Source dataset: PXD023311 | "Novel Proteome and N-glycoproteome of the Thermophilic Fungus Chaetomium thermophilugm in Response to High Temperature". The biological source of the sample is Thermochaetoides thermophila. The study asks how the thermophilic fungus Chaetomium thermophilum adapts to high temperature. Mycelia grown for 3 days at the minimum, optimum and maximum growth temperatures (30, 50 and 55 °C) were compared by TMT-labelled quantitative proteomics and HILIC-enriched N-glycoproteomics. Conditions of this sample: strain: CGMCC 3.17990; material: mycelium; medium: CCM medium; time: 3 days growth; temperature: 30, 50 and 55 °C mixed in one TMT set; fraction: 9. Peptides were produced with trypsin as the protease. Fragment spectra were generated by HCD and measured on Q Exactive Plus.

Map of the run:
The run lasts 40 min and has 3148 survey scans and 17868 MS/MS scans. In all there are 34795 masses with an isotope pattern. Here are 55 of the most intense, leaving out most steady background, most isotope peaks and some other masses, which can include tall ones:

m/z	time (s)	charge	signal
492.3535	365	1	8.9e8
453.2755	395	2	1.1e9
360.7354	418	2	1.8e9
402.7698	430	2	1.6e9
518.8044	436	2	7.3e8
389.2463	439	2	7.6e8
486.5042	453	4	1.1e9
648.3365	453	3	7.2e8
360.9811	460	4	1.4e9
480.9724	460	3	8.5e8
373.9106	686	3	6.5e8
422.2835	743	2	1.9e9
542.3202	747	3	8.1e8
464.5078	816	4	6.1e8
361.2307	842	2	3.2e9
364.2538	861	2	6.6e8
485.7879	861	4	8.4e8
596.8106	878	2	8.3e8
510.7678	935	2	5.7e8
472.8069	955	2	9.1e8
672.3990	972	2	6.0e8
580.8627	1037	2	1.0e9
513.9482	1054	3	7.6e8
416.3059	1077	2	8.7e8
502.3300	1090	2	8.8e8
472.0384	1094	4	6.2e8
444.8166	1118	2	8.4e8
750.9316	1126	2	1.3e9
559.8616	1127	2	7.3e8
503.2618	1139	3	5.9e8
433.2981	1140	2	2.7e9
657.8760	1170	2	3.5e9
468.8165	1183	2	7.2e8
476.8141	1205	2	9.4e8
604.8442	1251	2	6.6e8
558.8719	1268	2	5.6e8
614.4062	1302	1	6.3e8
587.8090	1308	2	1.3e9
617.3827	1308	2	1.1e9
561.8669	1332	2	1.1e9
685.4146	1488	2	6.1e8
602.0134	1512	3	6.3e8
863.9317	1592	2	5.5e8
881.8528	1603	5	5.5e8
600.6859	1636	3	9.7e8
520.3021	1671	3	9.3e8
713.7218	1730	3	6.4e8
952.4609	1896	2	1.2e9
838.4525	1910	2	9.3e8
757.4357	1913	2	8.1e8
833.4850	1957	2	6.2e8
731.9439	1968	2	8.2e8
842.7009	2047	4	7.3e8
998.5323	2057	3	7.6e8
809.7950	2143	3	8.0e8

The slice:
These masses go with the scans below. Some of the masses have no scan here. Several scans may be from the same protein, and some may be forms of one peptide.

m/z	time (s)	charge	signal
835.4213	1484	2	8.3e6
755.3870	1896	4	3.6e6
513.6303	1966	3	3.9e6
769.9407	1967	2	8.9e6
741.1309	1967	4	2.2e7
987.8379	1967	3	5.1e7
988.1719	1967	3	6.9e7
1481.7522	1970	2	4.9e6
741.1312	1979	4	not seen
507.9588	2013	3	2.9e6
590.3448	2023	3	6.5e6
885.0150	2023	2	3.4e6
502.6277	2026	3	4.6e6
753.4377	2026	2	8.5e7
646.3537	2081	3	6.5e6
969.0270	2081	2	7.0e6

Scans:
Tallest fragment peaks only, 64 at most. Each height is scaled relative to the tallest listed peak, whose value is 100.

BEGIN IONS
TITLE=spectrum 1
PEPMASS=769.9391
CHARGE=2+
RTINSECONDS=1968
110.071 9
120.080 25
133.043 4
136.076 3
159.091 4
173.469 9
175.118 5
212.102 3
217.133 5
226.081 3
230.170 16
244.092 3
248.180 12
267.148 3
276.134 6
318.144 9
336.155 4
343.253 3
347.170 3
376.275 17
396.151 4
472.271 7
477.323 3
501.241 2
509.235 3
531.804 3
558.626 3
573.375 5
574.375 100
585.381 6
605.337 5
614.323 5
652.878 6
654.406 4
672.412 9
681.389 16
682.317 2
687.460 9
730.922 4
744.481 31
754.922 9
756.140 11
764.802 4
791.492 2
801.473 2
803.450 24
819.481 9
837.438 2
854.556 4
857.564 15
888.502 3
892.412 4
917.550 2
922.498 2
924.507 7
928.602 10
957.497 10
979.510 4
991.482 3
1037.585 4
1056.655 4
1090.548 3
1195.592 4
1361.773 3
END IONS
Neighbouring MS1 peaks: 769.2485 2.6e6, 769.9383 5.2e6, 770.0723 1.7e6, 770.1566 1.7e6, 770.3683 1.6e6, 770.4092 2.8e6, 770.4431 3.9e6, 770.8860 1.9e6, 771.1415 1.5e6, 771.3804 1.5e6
Peak identities: 376.28 (y1 +K(tmt)), 477.32 (y2 +T), 574.38 (y3 +P), 687.46 (y4 +I), 744.48 (y5 +G), 857.56 (y6 +L), 928.60 (y7 +A), 1056.66 (y8 +Q), 336.16 (b3 +TSF), 682.32 (b6 +FQA), 318.14 (b3-H2O), 276.13 (int(FQ)), 347.17 (int(FQA)), 120.08 (imm(F)), 230.17 (intact tag)
Proposed sequence: TSFFQALGIPTK(tmt)
ID confidence: 99%
From: 60S acidic ribosomal protein P0 (CTHT_0067070, G0SGP3, Chaetomium thermophilum)

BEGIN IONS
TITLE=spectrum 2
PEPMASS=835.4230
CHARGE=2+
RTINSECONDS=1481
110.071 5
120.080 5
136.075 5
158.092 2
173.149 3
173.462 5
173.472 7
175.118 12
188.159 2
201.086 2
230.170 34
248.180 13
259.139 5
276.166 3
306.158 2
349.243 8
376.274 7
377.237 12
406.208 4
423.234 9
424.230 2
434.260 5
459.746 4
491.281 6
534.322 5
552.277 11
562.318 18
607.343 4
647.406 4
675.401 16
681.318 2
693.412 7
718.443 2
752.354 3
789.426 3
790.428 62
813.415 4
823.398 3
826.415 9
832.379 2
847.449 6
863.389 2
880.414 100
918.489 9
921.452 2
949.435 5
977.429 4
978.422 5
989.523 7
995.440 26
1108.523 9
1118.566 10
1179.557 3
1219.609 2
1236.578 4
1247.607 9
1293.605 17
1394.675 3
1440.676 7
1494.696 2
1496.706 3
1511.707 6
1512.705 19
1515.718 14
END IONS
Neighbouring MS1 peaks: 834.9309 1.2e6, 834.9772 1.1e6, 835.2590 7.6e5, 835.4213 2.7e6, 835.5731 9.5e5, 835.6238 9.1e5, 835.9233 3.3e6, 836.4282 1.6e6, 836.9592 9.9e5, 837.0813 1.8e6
Peak identities: 175.12 (y1 +R), 276.17 (y2 +T), 423.23 (y3 +F), 552.28 (y4 +E), 681.32 (y5 +E), 752.35 (y6 +A), 823.40 (y7 +A), 880.41 (y8 +G), 995.44 (y9 +D), 1108.52 (y10 +L), 1179.56 (y11 +A), 1236.58 (y12 +G), 1293.61 (y13 +G), 377.24 (b1 +(tmt)-F), 434.26 (b2 +G), 491.28 (b3 +G), 562.32 (b4 +A), 675.40 (b5 +L), 790.43 (b6 +D), 847.45 (b7 +G), 918.49 (b8 +A), 989.52 (b9 +A), 1118.57 (b10 +E), 1247.61 (b11 +E), 1394.68 (b12 +F), 158.09 (y1-NH3), 259.14 (y2-NH3), 406.21 (y3-NH3), 863.39 (y8-NH3), 977.43 (y9-H2O), 978.42 (y9-NH3), 349.24 (a1), 534.32 (a4), 647.41 (a5), 1219.61 (a11), 826.42 (parent-H2O++), 201.09 (int(AE)), 120.08 (imm(F)), 230.17 (intact tag)
Proposed sequence: (tmt)-FGGALDGAAEEFTR
ID confidence: 99%
From: ATP citrate synthase (CTHT_0015950, G0S246, Chaetomium thermophilum)

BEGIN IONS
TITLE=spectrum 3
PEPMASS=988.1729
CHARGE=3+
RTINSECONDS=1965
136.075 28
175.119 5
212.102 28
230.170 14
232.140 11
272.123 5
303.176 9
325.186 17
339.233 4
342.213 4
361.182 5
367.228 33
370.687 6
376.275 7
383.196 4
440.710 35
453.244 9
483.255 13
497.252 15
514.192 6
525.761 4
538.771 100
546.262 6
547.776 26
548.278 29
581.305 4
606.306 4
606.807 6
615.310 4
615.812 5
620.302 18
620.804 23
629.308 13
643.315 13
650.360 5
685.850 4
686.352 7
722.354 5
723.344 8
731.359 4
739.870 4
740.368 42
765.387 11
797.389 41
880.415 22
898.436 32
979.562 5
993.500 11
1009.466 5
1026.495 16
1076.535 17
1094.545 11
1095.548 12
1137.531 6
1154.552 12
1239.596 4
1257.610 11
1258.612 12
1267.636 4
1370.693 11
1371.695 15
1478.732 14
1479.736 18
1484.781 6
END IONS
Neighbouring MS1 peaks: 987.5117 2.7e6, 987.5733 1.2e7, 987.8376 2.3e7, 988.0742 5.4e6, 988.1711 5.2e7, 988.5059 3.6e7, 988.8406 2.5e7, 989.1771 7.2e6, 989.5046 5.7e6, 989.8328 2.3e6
Peak identities: 175.12 (y1 +R), 232.14 (y2 +G), 361.18 (y3 +E), 546.26 (y5 +GQ), 643.32 (y6 +P), 740.37 (y7 +P), 370.69 (y7++), 797.39 (y8 +G), 898.44 (y9 +T), 1026.50 (y10 +Q), 1154.55 (y11 +Q), 1267.64 (y12 +L), 1478.73 (y14 +PN), 739.87 (y14++), 367.23 (b1 +(tmt)-H), 650.36 (b3 +PW), 765.39 (b4 +D), 383.20 (b4++), 880.42 (b5 +D), 440.71 (b5++), 993.50 (b6 +I), 497.25 (b6++), 1094.55 (b7 +T), 547.78 (b7++), 1257.61 (b8 +Y), 629.31 (b8++), 1370.69 (b9 +L), 685.85 (b9++), 722.35 (y7-H2O), 723.34 (y7-NH3), 1009.47 (y10-NH3), 1137.53 (y11-NH3), 731.36 (y14-NH3++), 1076.54 (b7-H2O), 538.77 (b7-H2O++), 1239.60 (b8-H2O), 620.30 (b8-H2O++), 339.23 (a1), 212.10 (int(PN)), 325.19 (int(LPN)), 453.24 (int(PNLQ)), 514.19 (int(PWDD)), 581.31 (int(PNLQQ)), 136.08 (imm(Y)), 230.17 (intact tag), 548.28 (b7++ M+1), 620.80 (b8-H2O++ M+1), 686.35 (b9++ M+1), 1095.55 (b7 M+1), 1258.61 (b8 M+1), 1371.70 (b9 M+1), 1479.74 (y14 M+1)
Proposed sequence: (tmt)-HPWDDITYLLPNLQQTGPPGQEGR via the M+1 peak
ID confidence: 99%
From: ATP citrate synthase (CTHT_0015950, G0S246, Chaetomium thermophilum)

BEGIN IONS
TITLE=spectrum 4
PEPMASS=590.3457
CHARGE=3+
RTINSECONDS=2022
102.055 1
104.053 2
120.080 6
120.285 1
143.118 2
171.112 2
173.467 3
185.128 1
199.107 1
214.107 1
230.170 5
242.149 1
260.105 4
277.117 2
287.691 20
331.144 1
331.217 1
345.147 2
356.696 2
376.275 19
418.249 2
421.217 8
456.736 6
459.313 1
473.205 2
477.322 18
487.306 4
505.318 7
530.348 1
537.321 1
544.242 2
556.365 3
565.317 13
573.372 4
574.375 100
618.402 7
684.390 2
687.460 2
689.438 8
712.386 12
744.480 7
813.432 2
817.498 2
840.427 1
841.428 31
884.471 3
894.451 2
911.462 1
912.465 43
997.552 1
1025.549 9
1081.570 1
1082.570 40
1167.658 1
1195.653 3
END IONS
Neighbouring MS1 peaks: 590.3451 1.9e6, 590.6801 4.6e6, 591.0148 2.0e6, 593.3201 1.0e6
Relative to scan 1, the neutral mass is about 230.15 Da heavier. The peaks in common include scan 1's y1, y2, y3, y4 and y5. Moved by the same mass: scan 1's b6 to 912.47.
Peak identities: 376.28 (y1 +K(tmt)), 477.32 (y2 +T), 574.38 (y3 +P), 287.69 (y3++), 687.46 (y4 +I), 744.48 (y5 +G), 331.22 (b1 +(tmt)-T), 418.25 (b2 +S), 565.32 (b3 +F), 712.39 (b4 +F), 841.43 (b5 +Q(deam)), 912.47 (b6 +A), 1025.55 (b7 +L), 1082.57 (b8 +G), 1195.65 (b9 +I), 459.31 (y2-H2O), 556.37 (y3-H2O), 894.45 (b6-H2O), 537.32 (a3), 684.39 (a4), 813.43 (a5), 884.47 (a6), 997.55 (a7), 1167.66 (a9), 143.12 (int(LG-CO)), 171.11 (int(LG)), 185.13 (int(AL)), 199.11 (int(PT)), 242.15 (int(ALG)), 277.12 (int(FQ(deam))), 120.08 (imm(F)), 230.17 (intact tag)
Proposed sequence: (tmt)-TSFFQ(deam)ALGIPTK(tmt)
ID confidence: 99%
From: 60S acidic ribosomal protein P0 (CTHT_0067070, G0SGP3, Chaetomium thermophilum)

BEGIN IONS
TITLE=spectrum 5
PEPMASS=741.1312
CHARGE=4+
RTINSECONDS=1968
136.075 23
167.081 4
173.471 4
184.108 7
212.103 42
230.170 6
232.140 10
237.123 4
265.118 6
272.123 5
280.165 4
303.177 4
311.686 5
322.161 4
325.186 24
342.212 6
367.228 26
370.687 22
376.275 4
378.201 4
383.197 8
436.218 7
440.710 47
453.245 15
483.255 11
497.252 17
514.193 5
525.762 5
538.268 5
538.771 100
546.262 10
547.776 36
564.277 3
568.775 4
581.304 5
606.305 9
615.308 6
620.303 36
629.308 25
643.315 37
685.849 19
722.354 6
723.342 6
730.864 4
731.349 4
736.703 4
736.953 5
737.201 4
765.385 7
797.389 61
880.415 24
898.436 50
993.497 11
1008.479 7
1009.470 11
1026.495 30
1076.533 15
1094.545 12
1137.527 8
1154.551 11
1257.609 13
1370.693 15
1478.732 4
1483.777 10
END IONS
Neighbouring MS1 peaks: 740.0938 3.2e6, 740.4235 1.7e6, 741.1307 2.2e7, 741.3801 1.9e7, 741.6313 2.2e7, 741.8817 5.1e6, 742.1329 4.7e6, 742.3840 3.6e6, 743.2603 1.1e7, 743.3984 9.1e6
Peak identities: 232.14 (y2 +GR), 546.26 (y5 +GQE), 643.32 (y6 +P), 322.16 (y6++), 370.69 (y7++ +P), 797.39 (y8 +G), 898.44 (y9 +T), 1026.50 (y10 +Q), 1154.55 (y11 +Q), 1478.73 (y14 +PNL), 367.23 (b1 +(tmt)-H), 765.39 (b4 +PWD), 383.20 (b4++), 880.42 (b5 +D), 440.71 (b5++), 993.50 (b6 +I), 497.25 (b6++), 1094.55 (b7 +T), 547.78 (b7++), 1257.61 (b8 +Y), 629.31 (b8++), 1370.69 (b9 +L), 685.85 (b9++), 1483.78 (b10 +L), 722.35 (y7-H2O), 723.34 (y7-NH3), 1008.48 (y10-H2O), 1009.47 (y10-NH3), 1137.53 (y11-NH3), 568.78 (y11-H2O++), 730.86 (y14-H2O++), 731.35 (y14-NH3++), 1076.53 (b7-H2O), 538.77 (b7-H2O++), 620.30 (b8-H2O++), 184.11 (int(PN-CO)), 212.10 (int(PN)), 237.12 (int(TY-CO)), 265.12 (int(TY)), 325.19 (int(LPN)), 378.20 (int(ITY)), 453.25 (int(PNLQ)), 514.19 (int(PWDD)), 581.30 (int(PNLQQ)), 136.08 (imm(Y)), 230.17 (intact tag)
Proposed sequence: (tmt)-HPWDDITYLLPNLQQTGPPGQEGR
ID confidence: 99%
From: ATP citrate synthase (CTHT_0015950, G0S246, Chaetomium thermophilum)

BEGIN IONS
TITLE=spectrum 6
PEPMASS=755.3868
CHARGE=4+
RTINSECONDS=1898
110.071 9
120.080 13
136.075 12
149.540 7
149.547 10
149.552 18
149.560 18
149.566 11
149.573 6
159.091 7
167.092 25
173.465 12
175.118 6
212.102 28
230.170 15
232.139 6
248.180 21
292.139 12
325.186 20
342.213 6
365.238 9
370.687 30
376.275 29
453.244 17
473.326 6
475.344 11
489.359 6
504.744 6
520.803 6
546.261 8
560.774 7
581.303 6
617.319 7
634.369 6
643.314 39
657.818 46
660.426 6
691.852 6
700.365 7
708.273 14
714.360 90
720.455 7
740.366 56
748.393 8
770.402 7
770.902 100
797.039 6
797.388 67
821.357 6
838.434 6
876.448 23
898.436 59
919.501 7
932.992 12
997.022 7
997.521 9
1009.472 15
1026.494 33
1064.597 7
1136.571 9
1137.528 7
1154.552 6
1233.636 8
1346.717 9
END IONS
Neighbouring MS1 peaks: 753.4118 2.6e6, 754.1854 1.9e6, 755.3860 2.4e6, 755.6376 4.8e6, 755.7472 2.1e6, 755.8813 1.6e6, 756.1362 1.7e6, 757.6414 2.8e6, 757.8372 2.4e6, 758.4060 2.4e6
Relative to scan 5, the neutral mass is about 57.02 Da heavier. Shared peaks include scan 5's y2, y5, y6, y7++, y8, y9, y10 and y11. Shifted by that mass, divided by the ion's charge: scan 5's b8++ to 657.82, b9++ to 714.36.
Peak identities: 175.12 (y1 +R), 232.14 (y2 +G), 546.26 (y5 +GQE), 643.31 (y6 +P), 740.37 (y7 +P), 370.69 (y7++), 797.39 (y8 +G), 898.44 (y9 +T), 1026.49 (y10 +Q), 1154.55 (y11 +Q), 657.82 (b8++), 714.36 (b9++ +L), 770.90 (b10++ +L), 876.45 (b12++ +PN), 932.99 (b13++ +L), 997.02 (b14++ +Q), 1009.47 (y10-NH3), 504.74 (y10-H2O++), 1137.53 (y11-NH3), 212.10 (int(PN)), 325.19 (int(LPN)), 453.24 (int(PNLQ)), 581.30 (int(PNLQQ)), 110.07 (imm(H)), 136.08 (imm(Y)), 159.09 (imm(W)), 230.17 (intact tag), 997.52 (b14++ M+1)
Proposed sequence: (tmt)-H(cam)PWDDITYLLPNLQQTGPPGQEGR
ID confidence: 50%
Lower-ranked matches: (tmt)-HPWD(cam)DITYLLPNLQQTGPPGQEGR [10%]; (tmt)-HPWDD(cam)ITYLLPNLQQTGPPGQEGR [10%]; something else [30%]
From: ATP citrate synthase (CTHT_0015950, G0S246, Chaetomium thermophilum), if the peptide is right

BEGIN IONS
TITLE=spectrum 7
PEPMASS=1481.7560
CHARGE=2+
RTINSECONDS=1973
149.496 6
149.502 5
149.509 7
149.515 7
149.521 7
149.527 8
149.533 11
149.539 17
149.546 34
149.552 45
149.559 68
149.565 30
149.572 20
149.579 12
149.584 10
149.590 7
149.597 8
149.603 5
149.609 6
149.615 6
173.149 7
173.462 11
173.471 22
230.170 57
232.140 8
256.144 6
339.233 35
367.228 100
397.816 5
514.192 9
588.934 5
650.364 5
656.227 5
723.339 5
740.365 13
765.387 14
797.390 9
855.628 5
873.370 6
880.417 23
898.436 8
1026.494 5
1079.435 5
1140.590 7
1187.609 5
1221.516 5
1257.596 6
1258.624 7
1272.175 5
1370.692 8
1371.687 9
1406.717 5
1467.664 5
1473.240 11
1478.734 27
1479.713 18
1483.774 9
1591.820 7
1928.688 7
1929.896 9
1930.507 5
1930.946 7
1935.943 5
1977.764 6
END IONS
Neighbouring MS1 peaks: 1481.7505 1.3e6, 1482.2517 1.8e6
Peak identities: 232.14 (y2 +GR), 740.37 (y7), 797.39 (y8 +G), 898.44 (y9 +T), 1026.49 (y10 +Q), 1478.73 (y14), 1591.82 (y15 +L), 367.23 (b1 +(tmt)-H), 650.36 (b3 +PW), 765.39 (b4 +D), 880.42 (b5 +D), 1257.60 (b8 +ITY), 1370.69 (b9 +L), 1483.77 (b10 +L), 723.34 (y7-NH3), 339.23 (a1), 514.19 (int(PWDD)), 230.17 (intact tag), 1371.69 (b9 M+1)
Proposed sequence: (tmt)-HPWDDITYLLPNLQQTGPPGQEGR via the M+1 peak
ID confidence: 99%
From: ATP citrate synthase (CTHT_0015950, G0S246, Chaetomium thermophilum)

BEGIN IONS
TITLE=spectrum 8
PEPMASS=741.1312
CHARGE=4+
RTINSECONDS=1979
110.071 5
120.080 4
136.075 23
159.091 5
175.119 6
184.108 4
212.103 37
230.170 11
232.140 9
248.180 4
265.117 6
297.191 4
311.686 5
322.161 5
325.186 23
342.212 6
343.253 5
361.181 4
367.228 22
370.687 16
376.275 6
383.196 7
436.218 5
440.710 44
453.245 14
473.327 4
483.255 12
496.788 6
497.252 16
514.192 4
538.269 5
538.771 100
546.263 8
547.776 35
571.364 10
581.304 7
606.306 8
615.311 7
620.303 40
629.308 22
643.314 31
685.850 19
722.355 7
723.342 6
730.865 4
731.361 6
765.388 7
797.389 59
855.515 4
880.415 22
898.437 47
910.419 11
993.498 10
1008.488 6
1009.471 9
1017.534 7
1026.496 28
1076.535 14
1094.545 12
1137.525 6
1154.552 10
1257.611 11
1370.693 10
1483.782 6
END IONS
The same precursor as scan 5 and at about the same time. The peaks in common include scan 5's y5, y6, y6++, y7++, y8, y9, y10 and y11.
Peak identities: 175.12 (y1 +R), 232.14 (y2 +G), 361.18 (y3 +E), 546.26 (y5 +GQ), 643.31 (y6 +P), 322.16 (y6++), 370.69 (y7++ +P), 797.39 (y8 +G), 898.44 (y9 +T), 1026.50 (y10 +Q), 1154.55 (y11 +Q), 367.23 (b1 +(tmt)-H), 765.39 (b4 +PWD), 383.20 (b4++), 880.42 (b5 +D), 440.71 (b5++), 993.50 (b6 +I), 497.25 (b6++), 1094.55 (b7 +T), 547.78 (b7++), 1257.61 (b8 +Y), 629.31 (b8++), 1370.69 (b9 +L), 685.85 (b9++), 1483.78 (b10 +L), 722.36 (y7-H2O), 723.34 (y7-NH3), 1008.49 (y10-H2O), 1009.47 (y10-NH3), 1137.53 (y11-NH3), 730.87 (y14-H2O++), 731.36 (y14-NH3++), 1076.54 (b7-H2O), 538.77 (b7-H2O++), 620.30 (b8-H2O++), 184.11 (int(PN-CO)), 212.10 (int(PN)), 265.12 (int(TY)), 325.19 (int(LPN)), 453.25 (int(PNLQ)), 514.19 (int(PWDD)), 581.30 (int(PNLQQ)), 110.07 (imm(H)), 136.08 (imm(Y)), 159.09 (imm(W)), 230.17 (intact tag)
Proposed sequence: (tmt)-HPWDDITYLLPNLQQTGPPGQEGR
ID confidence: 99%
From: ATP citrate synthase (CTHT_0015950, G0S246, Chaetomium thermophilum)

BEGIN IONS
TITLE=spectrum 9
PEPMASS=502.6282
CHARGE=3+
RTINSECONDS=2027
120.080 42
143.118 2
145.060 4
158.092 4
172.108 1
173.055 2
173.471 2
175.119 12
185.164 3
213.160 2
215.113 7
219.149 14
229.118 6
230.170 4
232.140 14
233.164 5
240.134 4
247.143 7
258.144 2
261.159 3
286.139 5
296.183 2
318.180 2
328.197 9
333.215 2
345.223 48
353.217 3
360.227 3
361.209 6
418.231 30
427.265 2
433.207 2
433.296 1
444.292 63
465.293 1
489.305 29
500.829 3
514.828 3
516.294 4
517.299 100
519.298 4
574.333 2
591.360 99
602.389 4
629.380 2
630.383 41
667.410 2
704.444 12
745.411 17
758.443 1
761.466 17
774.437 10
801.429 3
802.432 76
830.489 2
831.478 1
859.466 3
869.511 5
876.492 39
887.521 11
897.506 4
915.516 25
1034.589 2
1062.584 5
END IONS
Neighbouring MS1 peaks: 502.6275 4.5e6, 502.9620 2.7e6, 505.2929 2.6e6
Peak identities: 175.12 (y1 +R), 232.14 (y2 +G), 345.22 (y3 +L), 444.29 (y4 +V), 591.36 (y5 +F), 296.18 (y5++), 704.44 (y6 +L), 761.47 (y7 +G), 876.49 (y8 +N(deam)), 361.21 (b1 +(tmt)-M), 418.23 (b2 +G), 517.30 (b3 +V), 630.38 (b4 +L), 745.41 (b5 +N(deam)), 802.43 (b6 +G), 915.52 (b7 +L), 1062.58 (b8 +F), 158.09 (y1-NH3), 215.11 (y2-NH3), 328.20 (y3-NH3), 427.27 (y4-NH3), 574.33 (y5-NH3), 859.47 (y8-NH3), 897.51 (b7-H2O), 333.22 (a1), 489.31 (a3), 602.39 (a4), 774.44 (a6), 887.52 (a7), 1034.59 (a8), 145.06 (int(N(deam)G-CO)), 173.06 (int(N(deam)G)), 185.16 (int(VL-CO)), 213.16 (int(VL)), 219.15 (int(FV-CO)), 229.12 (int(LN(deam))), 233.16 (int(LF-CO)), 247.14 (int(FV)), 261.16 (int(LF)), 286.14 (int(LN(deam)G)), 318.18 (int(GLF)), 360.23 (int(LFV)), 433.21 (int(N(deam)GLF)), 120.08 (imm(F)), 230.17 (intact tag)
Proposed sequence: (tmt)-MGVLN(deam)GLFVLGR
ID confidence: 99%
From: ATP citrate synthase (CTHT_0015950, G0S246, Chaetomium thermophilum)

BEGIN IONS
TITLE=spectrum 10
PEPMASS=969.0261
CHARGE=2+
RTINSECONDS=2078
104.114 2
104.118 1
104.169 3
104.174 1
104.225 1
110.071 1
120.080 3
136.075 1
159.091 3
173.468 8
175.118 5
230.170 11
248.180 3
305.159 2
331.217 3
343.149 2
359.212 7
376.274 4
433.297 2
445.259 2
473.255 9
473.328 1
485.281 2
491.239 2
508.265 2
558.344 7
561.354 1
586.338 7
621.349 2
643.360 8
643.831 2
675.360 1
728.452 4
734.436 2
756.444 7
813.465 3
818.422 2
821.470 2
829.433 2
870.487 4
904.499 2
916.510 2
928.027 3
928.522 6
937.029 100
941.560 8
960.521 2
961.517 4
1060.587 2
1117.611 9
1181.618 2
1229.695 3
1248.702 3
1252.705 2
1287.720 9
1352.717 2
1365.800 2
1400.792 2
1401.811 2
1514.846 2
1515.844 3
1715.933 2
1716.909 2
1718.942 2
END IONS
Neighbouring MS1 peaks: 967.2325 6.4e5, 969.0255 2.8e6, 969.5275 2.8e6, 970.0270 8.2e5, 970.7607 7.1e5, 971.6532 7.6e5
Peak identities: 175.12 (y1 +R), 508.27 (y3 +WF), 621.35 (y4 +L), 734.44 (y5 +L), 821.47 (y6 +S), 1181.62 (y10), 359.21 (b1 +(tmt)-E), 473.26 (b2 +N), 586.34 (b3 +I), 643.36 (b4 +G), 756.44 (b5 +I), 813.47 (b6 +G), 870.49 (b7 +G), 305.16 (y2-NH3), 491.24 (y3-NH3), 904.50 (y7-CH4SO), 1060.59 (y9-CH4SO), 1117.61 (y10-CH4SO), 1287.72 (y12-CH4SO), 1514.85 (y14-CH4SO), 1252.71 (b11-CH4SO), 331.22 (a1), 445.26 (a2), 558.34 (a3), 728.45 (a5), 937.03 (parent-CH4SO++), 960.52 (parent-NH3++), 120.08 (imm(F)), 159.09 (imm(W)), 230.17 (intact tag), 1515.84 (y14-CH4SO M+1)
Proposed sequence: (tmt)-ENIGIGGVM(ox)SLLWFR
ID confidence: 99%
From: ATP citrate synthase (CTHT_0015950, G0S246, Chaetomium thermophilum)

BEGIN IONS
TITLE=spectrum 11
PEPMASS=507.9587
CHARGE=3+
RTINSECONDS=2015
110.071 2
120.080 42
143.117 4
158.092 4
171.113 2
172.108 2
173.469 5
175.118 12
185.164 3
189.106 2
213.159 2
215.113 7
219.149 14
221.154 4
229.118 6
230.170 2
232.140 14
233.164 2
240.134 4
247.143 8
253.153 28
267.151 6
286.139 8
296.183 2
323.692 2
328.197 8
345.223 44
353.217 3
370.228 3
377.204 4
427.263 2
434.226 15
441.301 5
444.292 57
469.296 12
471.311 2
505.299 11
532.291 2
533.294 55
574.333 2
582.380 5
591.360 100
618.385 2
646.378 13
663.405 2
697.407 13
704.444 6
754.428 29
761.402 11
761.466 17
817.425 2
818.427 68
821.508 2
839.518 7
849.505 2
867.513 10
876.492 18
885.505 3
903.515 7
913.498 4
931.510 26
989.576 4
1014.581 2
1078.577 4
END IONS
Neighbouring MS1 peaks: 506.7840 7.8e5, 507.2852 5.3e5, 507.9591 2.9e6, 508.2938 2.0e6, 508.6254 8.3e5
Against scan 9, this peptide measures about 15.99 Da heavier. Recurring here: scan 9's y2, y3, y4, y5, y5++, y6, y7 and y8. Shifted by that mass: that scan's b1 to 377.20, b2 to 434.23, b3 to 533.29, b4 to 646.38, b5 to 761.40.
Peak identities: 175.12 (y1 +R), 232.14 (y2 +G), 345.22 (y3 +L), 444.29 (y4 +V), 591.36 (y5 +F), 296.18 (y5++), 704.44 (y6 +L), 761.47 (y7 +G), 876.49 (y8 +N(deam)), 989.58 (y9 +L), 377.20 (b1 +(tmt)-M(ox)), 434.23 (b2 +G), 533.29 (b3 +V), 646.38 (b4 +L), 761.40 (b5 +N(deam)), 818.43 (b6 +G), 931.51 (b7 +L), 1078.58 (b8 +F), 158.09 (y1-NH3), 215.11 (y2-NH3), 328.20 (y3-NH3), 427.26 (y4-NH3), 574.33 (y5-NH3), 370.23 (b2-CH4SO), 469.30 (b3-CH4SO), 582.38 (b4-CH4SO), 697.41 (b5-CH4SO), 754.43 (b6-CH4SO), 867.51 (b7-CH4SO), 913.50 (b7-H2O), 1014.58 (b8-CH4SO), 505.30 (a3), 618.39 (a4), 903.52 (a7), 143.12 (int(GL-CO)), 171.11 (int(GL)), 185.16 (int(VL-CO)), 213.16 (int(VL)), 219.15 (int(FV-CO)), 229.12 (int(LN(deam))), 247.14 (int(FV)), 286.14 (int(LN(deam)G)), 120.08 (imm(F)), 230.17 (intact tag)
Proposed sequence: (tmt)-M(ox)GVLN(deam)GLFVLGR
ID confidence: 99%
From: ATP citrate synthase (CTHT_0015950, G0S246, Chaetomium thermophilum)

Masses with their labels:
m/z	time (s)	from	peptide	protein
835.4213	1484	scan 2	(tmt)-FGGALDGAAEEFTR	ATP citrate synthase (G0S246)
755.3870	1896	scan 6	(tmt)-H(cam)PWDDITYLLPNLQQTGPPGQEGR (uncertain)	ATP citrate synthase (G0S246), if the peptide is right
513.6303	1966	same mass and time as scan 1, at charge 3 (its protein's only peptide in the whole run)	TSFFQALGIPTK(tmt)	60S acidic ribosomal protein P0 (G0SGP3) (rests on one peptide)
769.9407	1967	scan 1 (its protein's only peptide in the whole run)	TSFFQALGIPTK(tmt)	60S acidic ribosomal protein P0 (G0SGP3) (rests on one peptide)
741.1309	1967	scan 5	(tmt)-HPWDDITYLLPNLQQTGPPGQEGR	ATP citrate synthase (G0S246)
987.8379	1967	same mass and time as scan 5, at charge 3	(tmt)-HPWDDITYLLPNLQQTGPPGQEGR	ATP citrate synthase (G0S246)
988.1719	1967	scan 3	(tmt)-HPWDDITYLLPNLQQTGPPGQEGR via the M+1 peak	ATP citrate synthase (G0S246)
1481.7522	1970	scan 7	(tmt)-HPWDDITYLLPNLQQTGPPGQEGR via the M+1 peak	ATP citrate synthase (G0S246)
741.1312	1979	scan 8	(tmt)-HPWDDITYLLPNLQQTGPPGQEGR	ATP citrate synthase (G0S246)
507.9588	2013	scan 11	(tmt)-M(ox)GVLN(deam)GLFVLGR	ATP citrate synthase (G0S246)
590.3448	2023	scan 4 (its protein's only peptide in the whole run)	(tmt)-TSFFQ(deam)ALGIPTK(tmt)	60S acidic ribosomal protein P0 (G0SGP3) (rests on one peptide)
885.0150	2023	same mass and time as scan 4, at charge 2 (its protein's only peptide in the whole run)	(tmt)-TSFFQ(deam)ALGIPTK(tmt)	60S acidic ribosomal protein P0 (G0SGP3) (rests on one peptide)
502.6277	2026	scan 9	(tmt)-MGVLN(deam)GLFVLGR	ATP citrate synthase (G0S246)
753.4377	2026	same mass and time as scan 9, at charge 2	(tmt)-MGVLN(deam)GLFVLGR	ATP citrate synthase (G0S246)
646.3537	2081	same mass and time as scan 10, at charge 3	(tmt)-ENIGIGGVM(ox)SLLWFR	ATP citrate synthase (G0S246)
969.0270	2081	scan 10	(tmt)-ENIGIGGVM(ox)SLLWFR	ATP citrate synthase (G0S246)

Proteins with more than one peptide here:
- Scans 2, 3, 5, 7, 8, 9, 10 and 11: 4 peptides of ATP citrate synthase (CTHT_0015950, G0S246, Chaetomium thermophilum). These scans cover residues 410-424, 480-493, 599-610 and 631-654 of its 659 residues. Scan 6 may belong here too.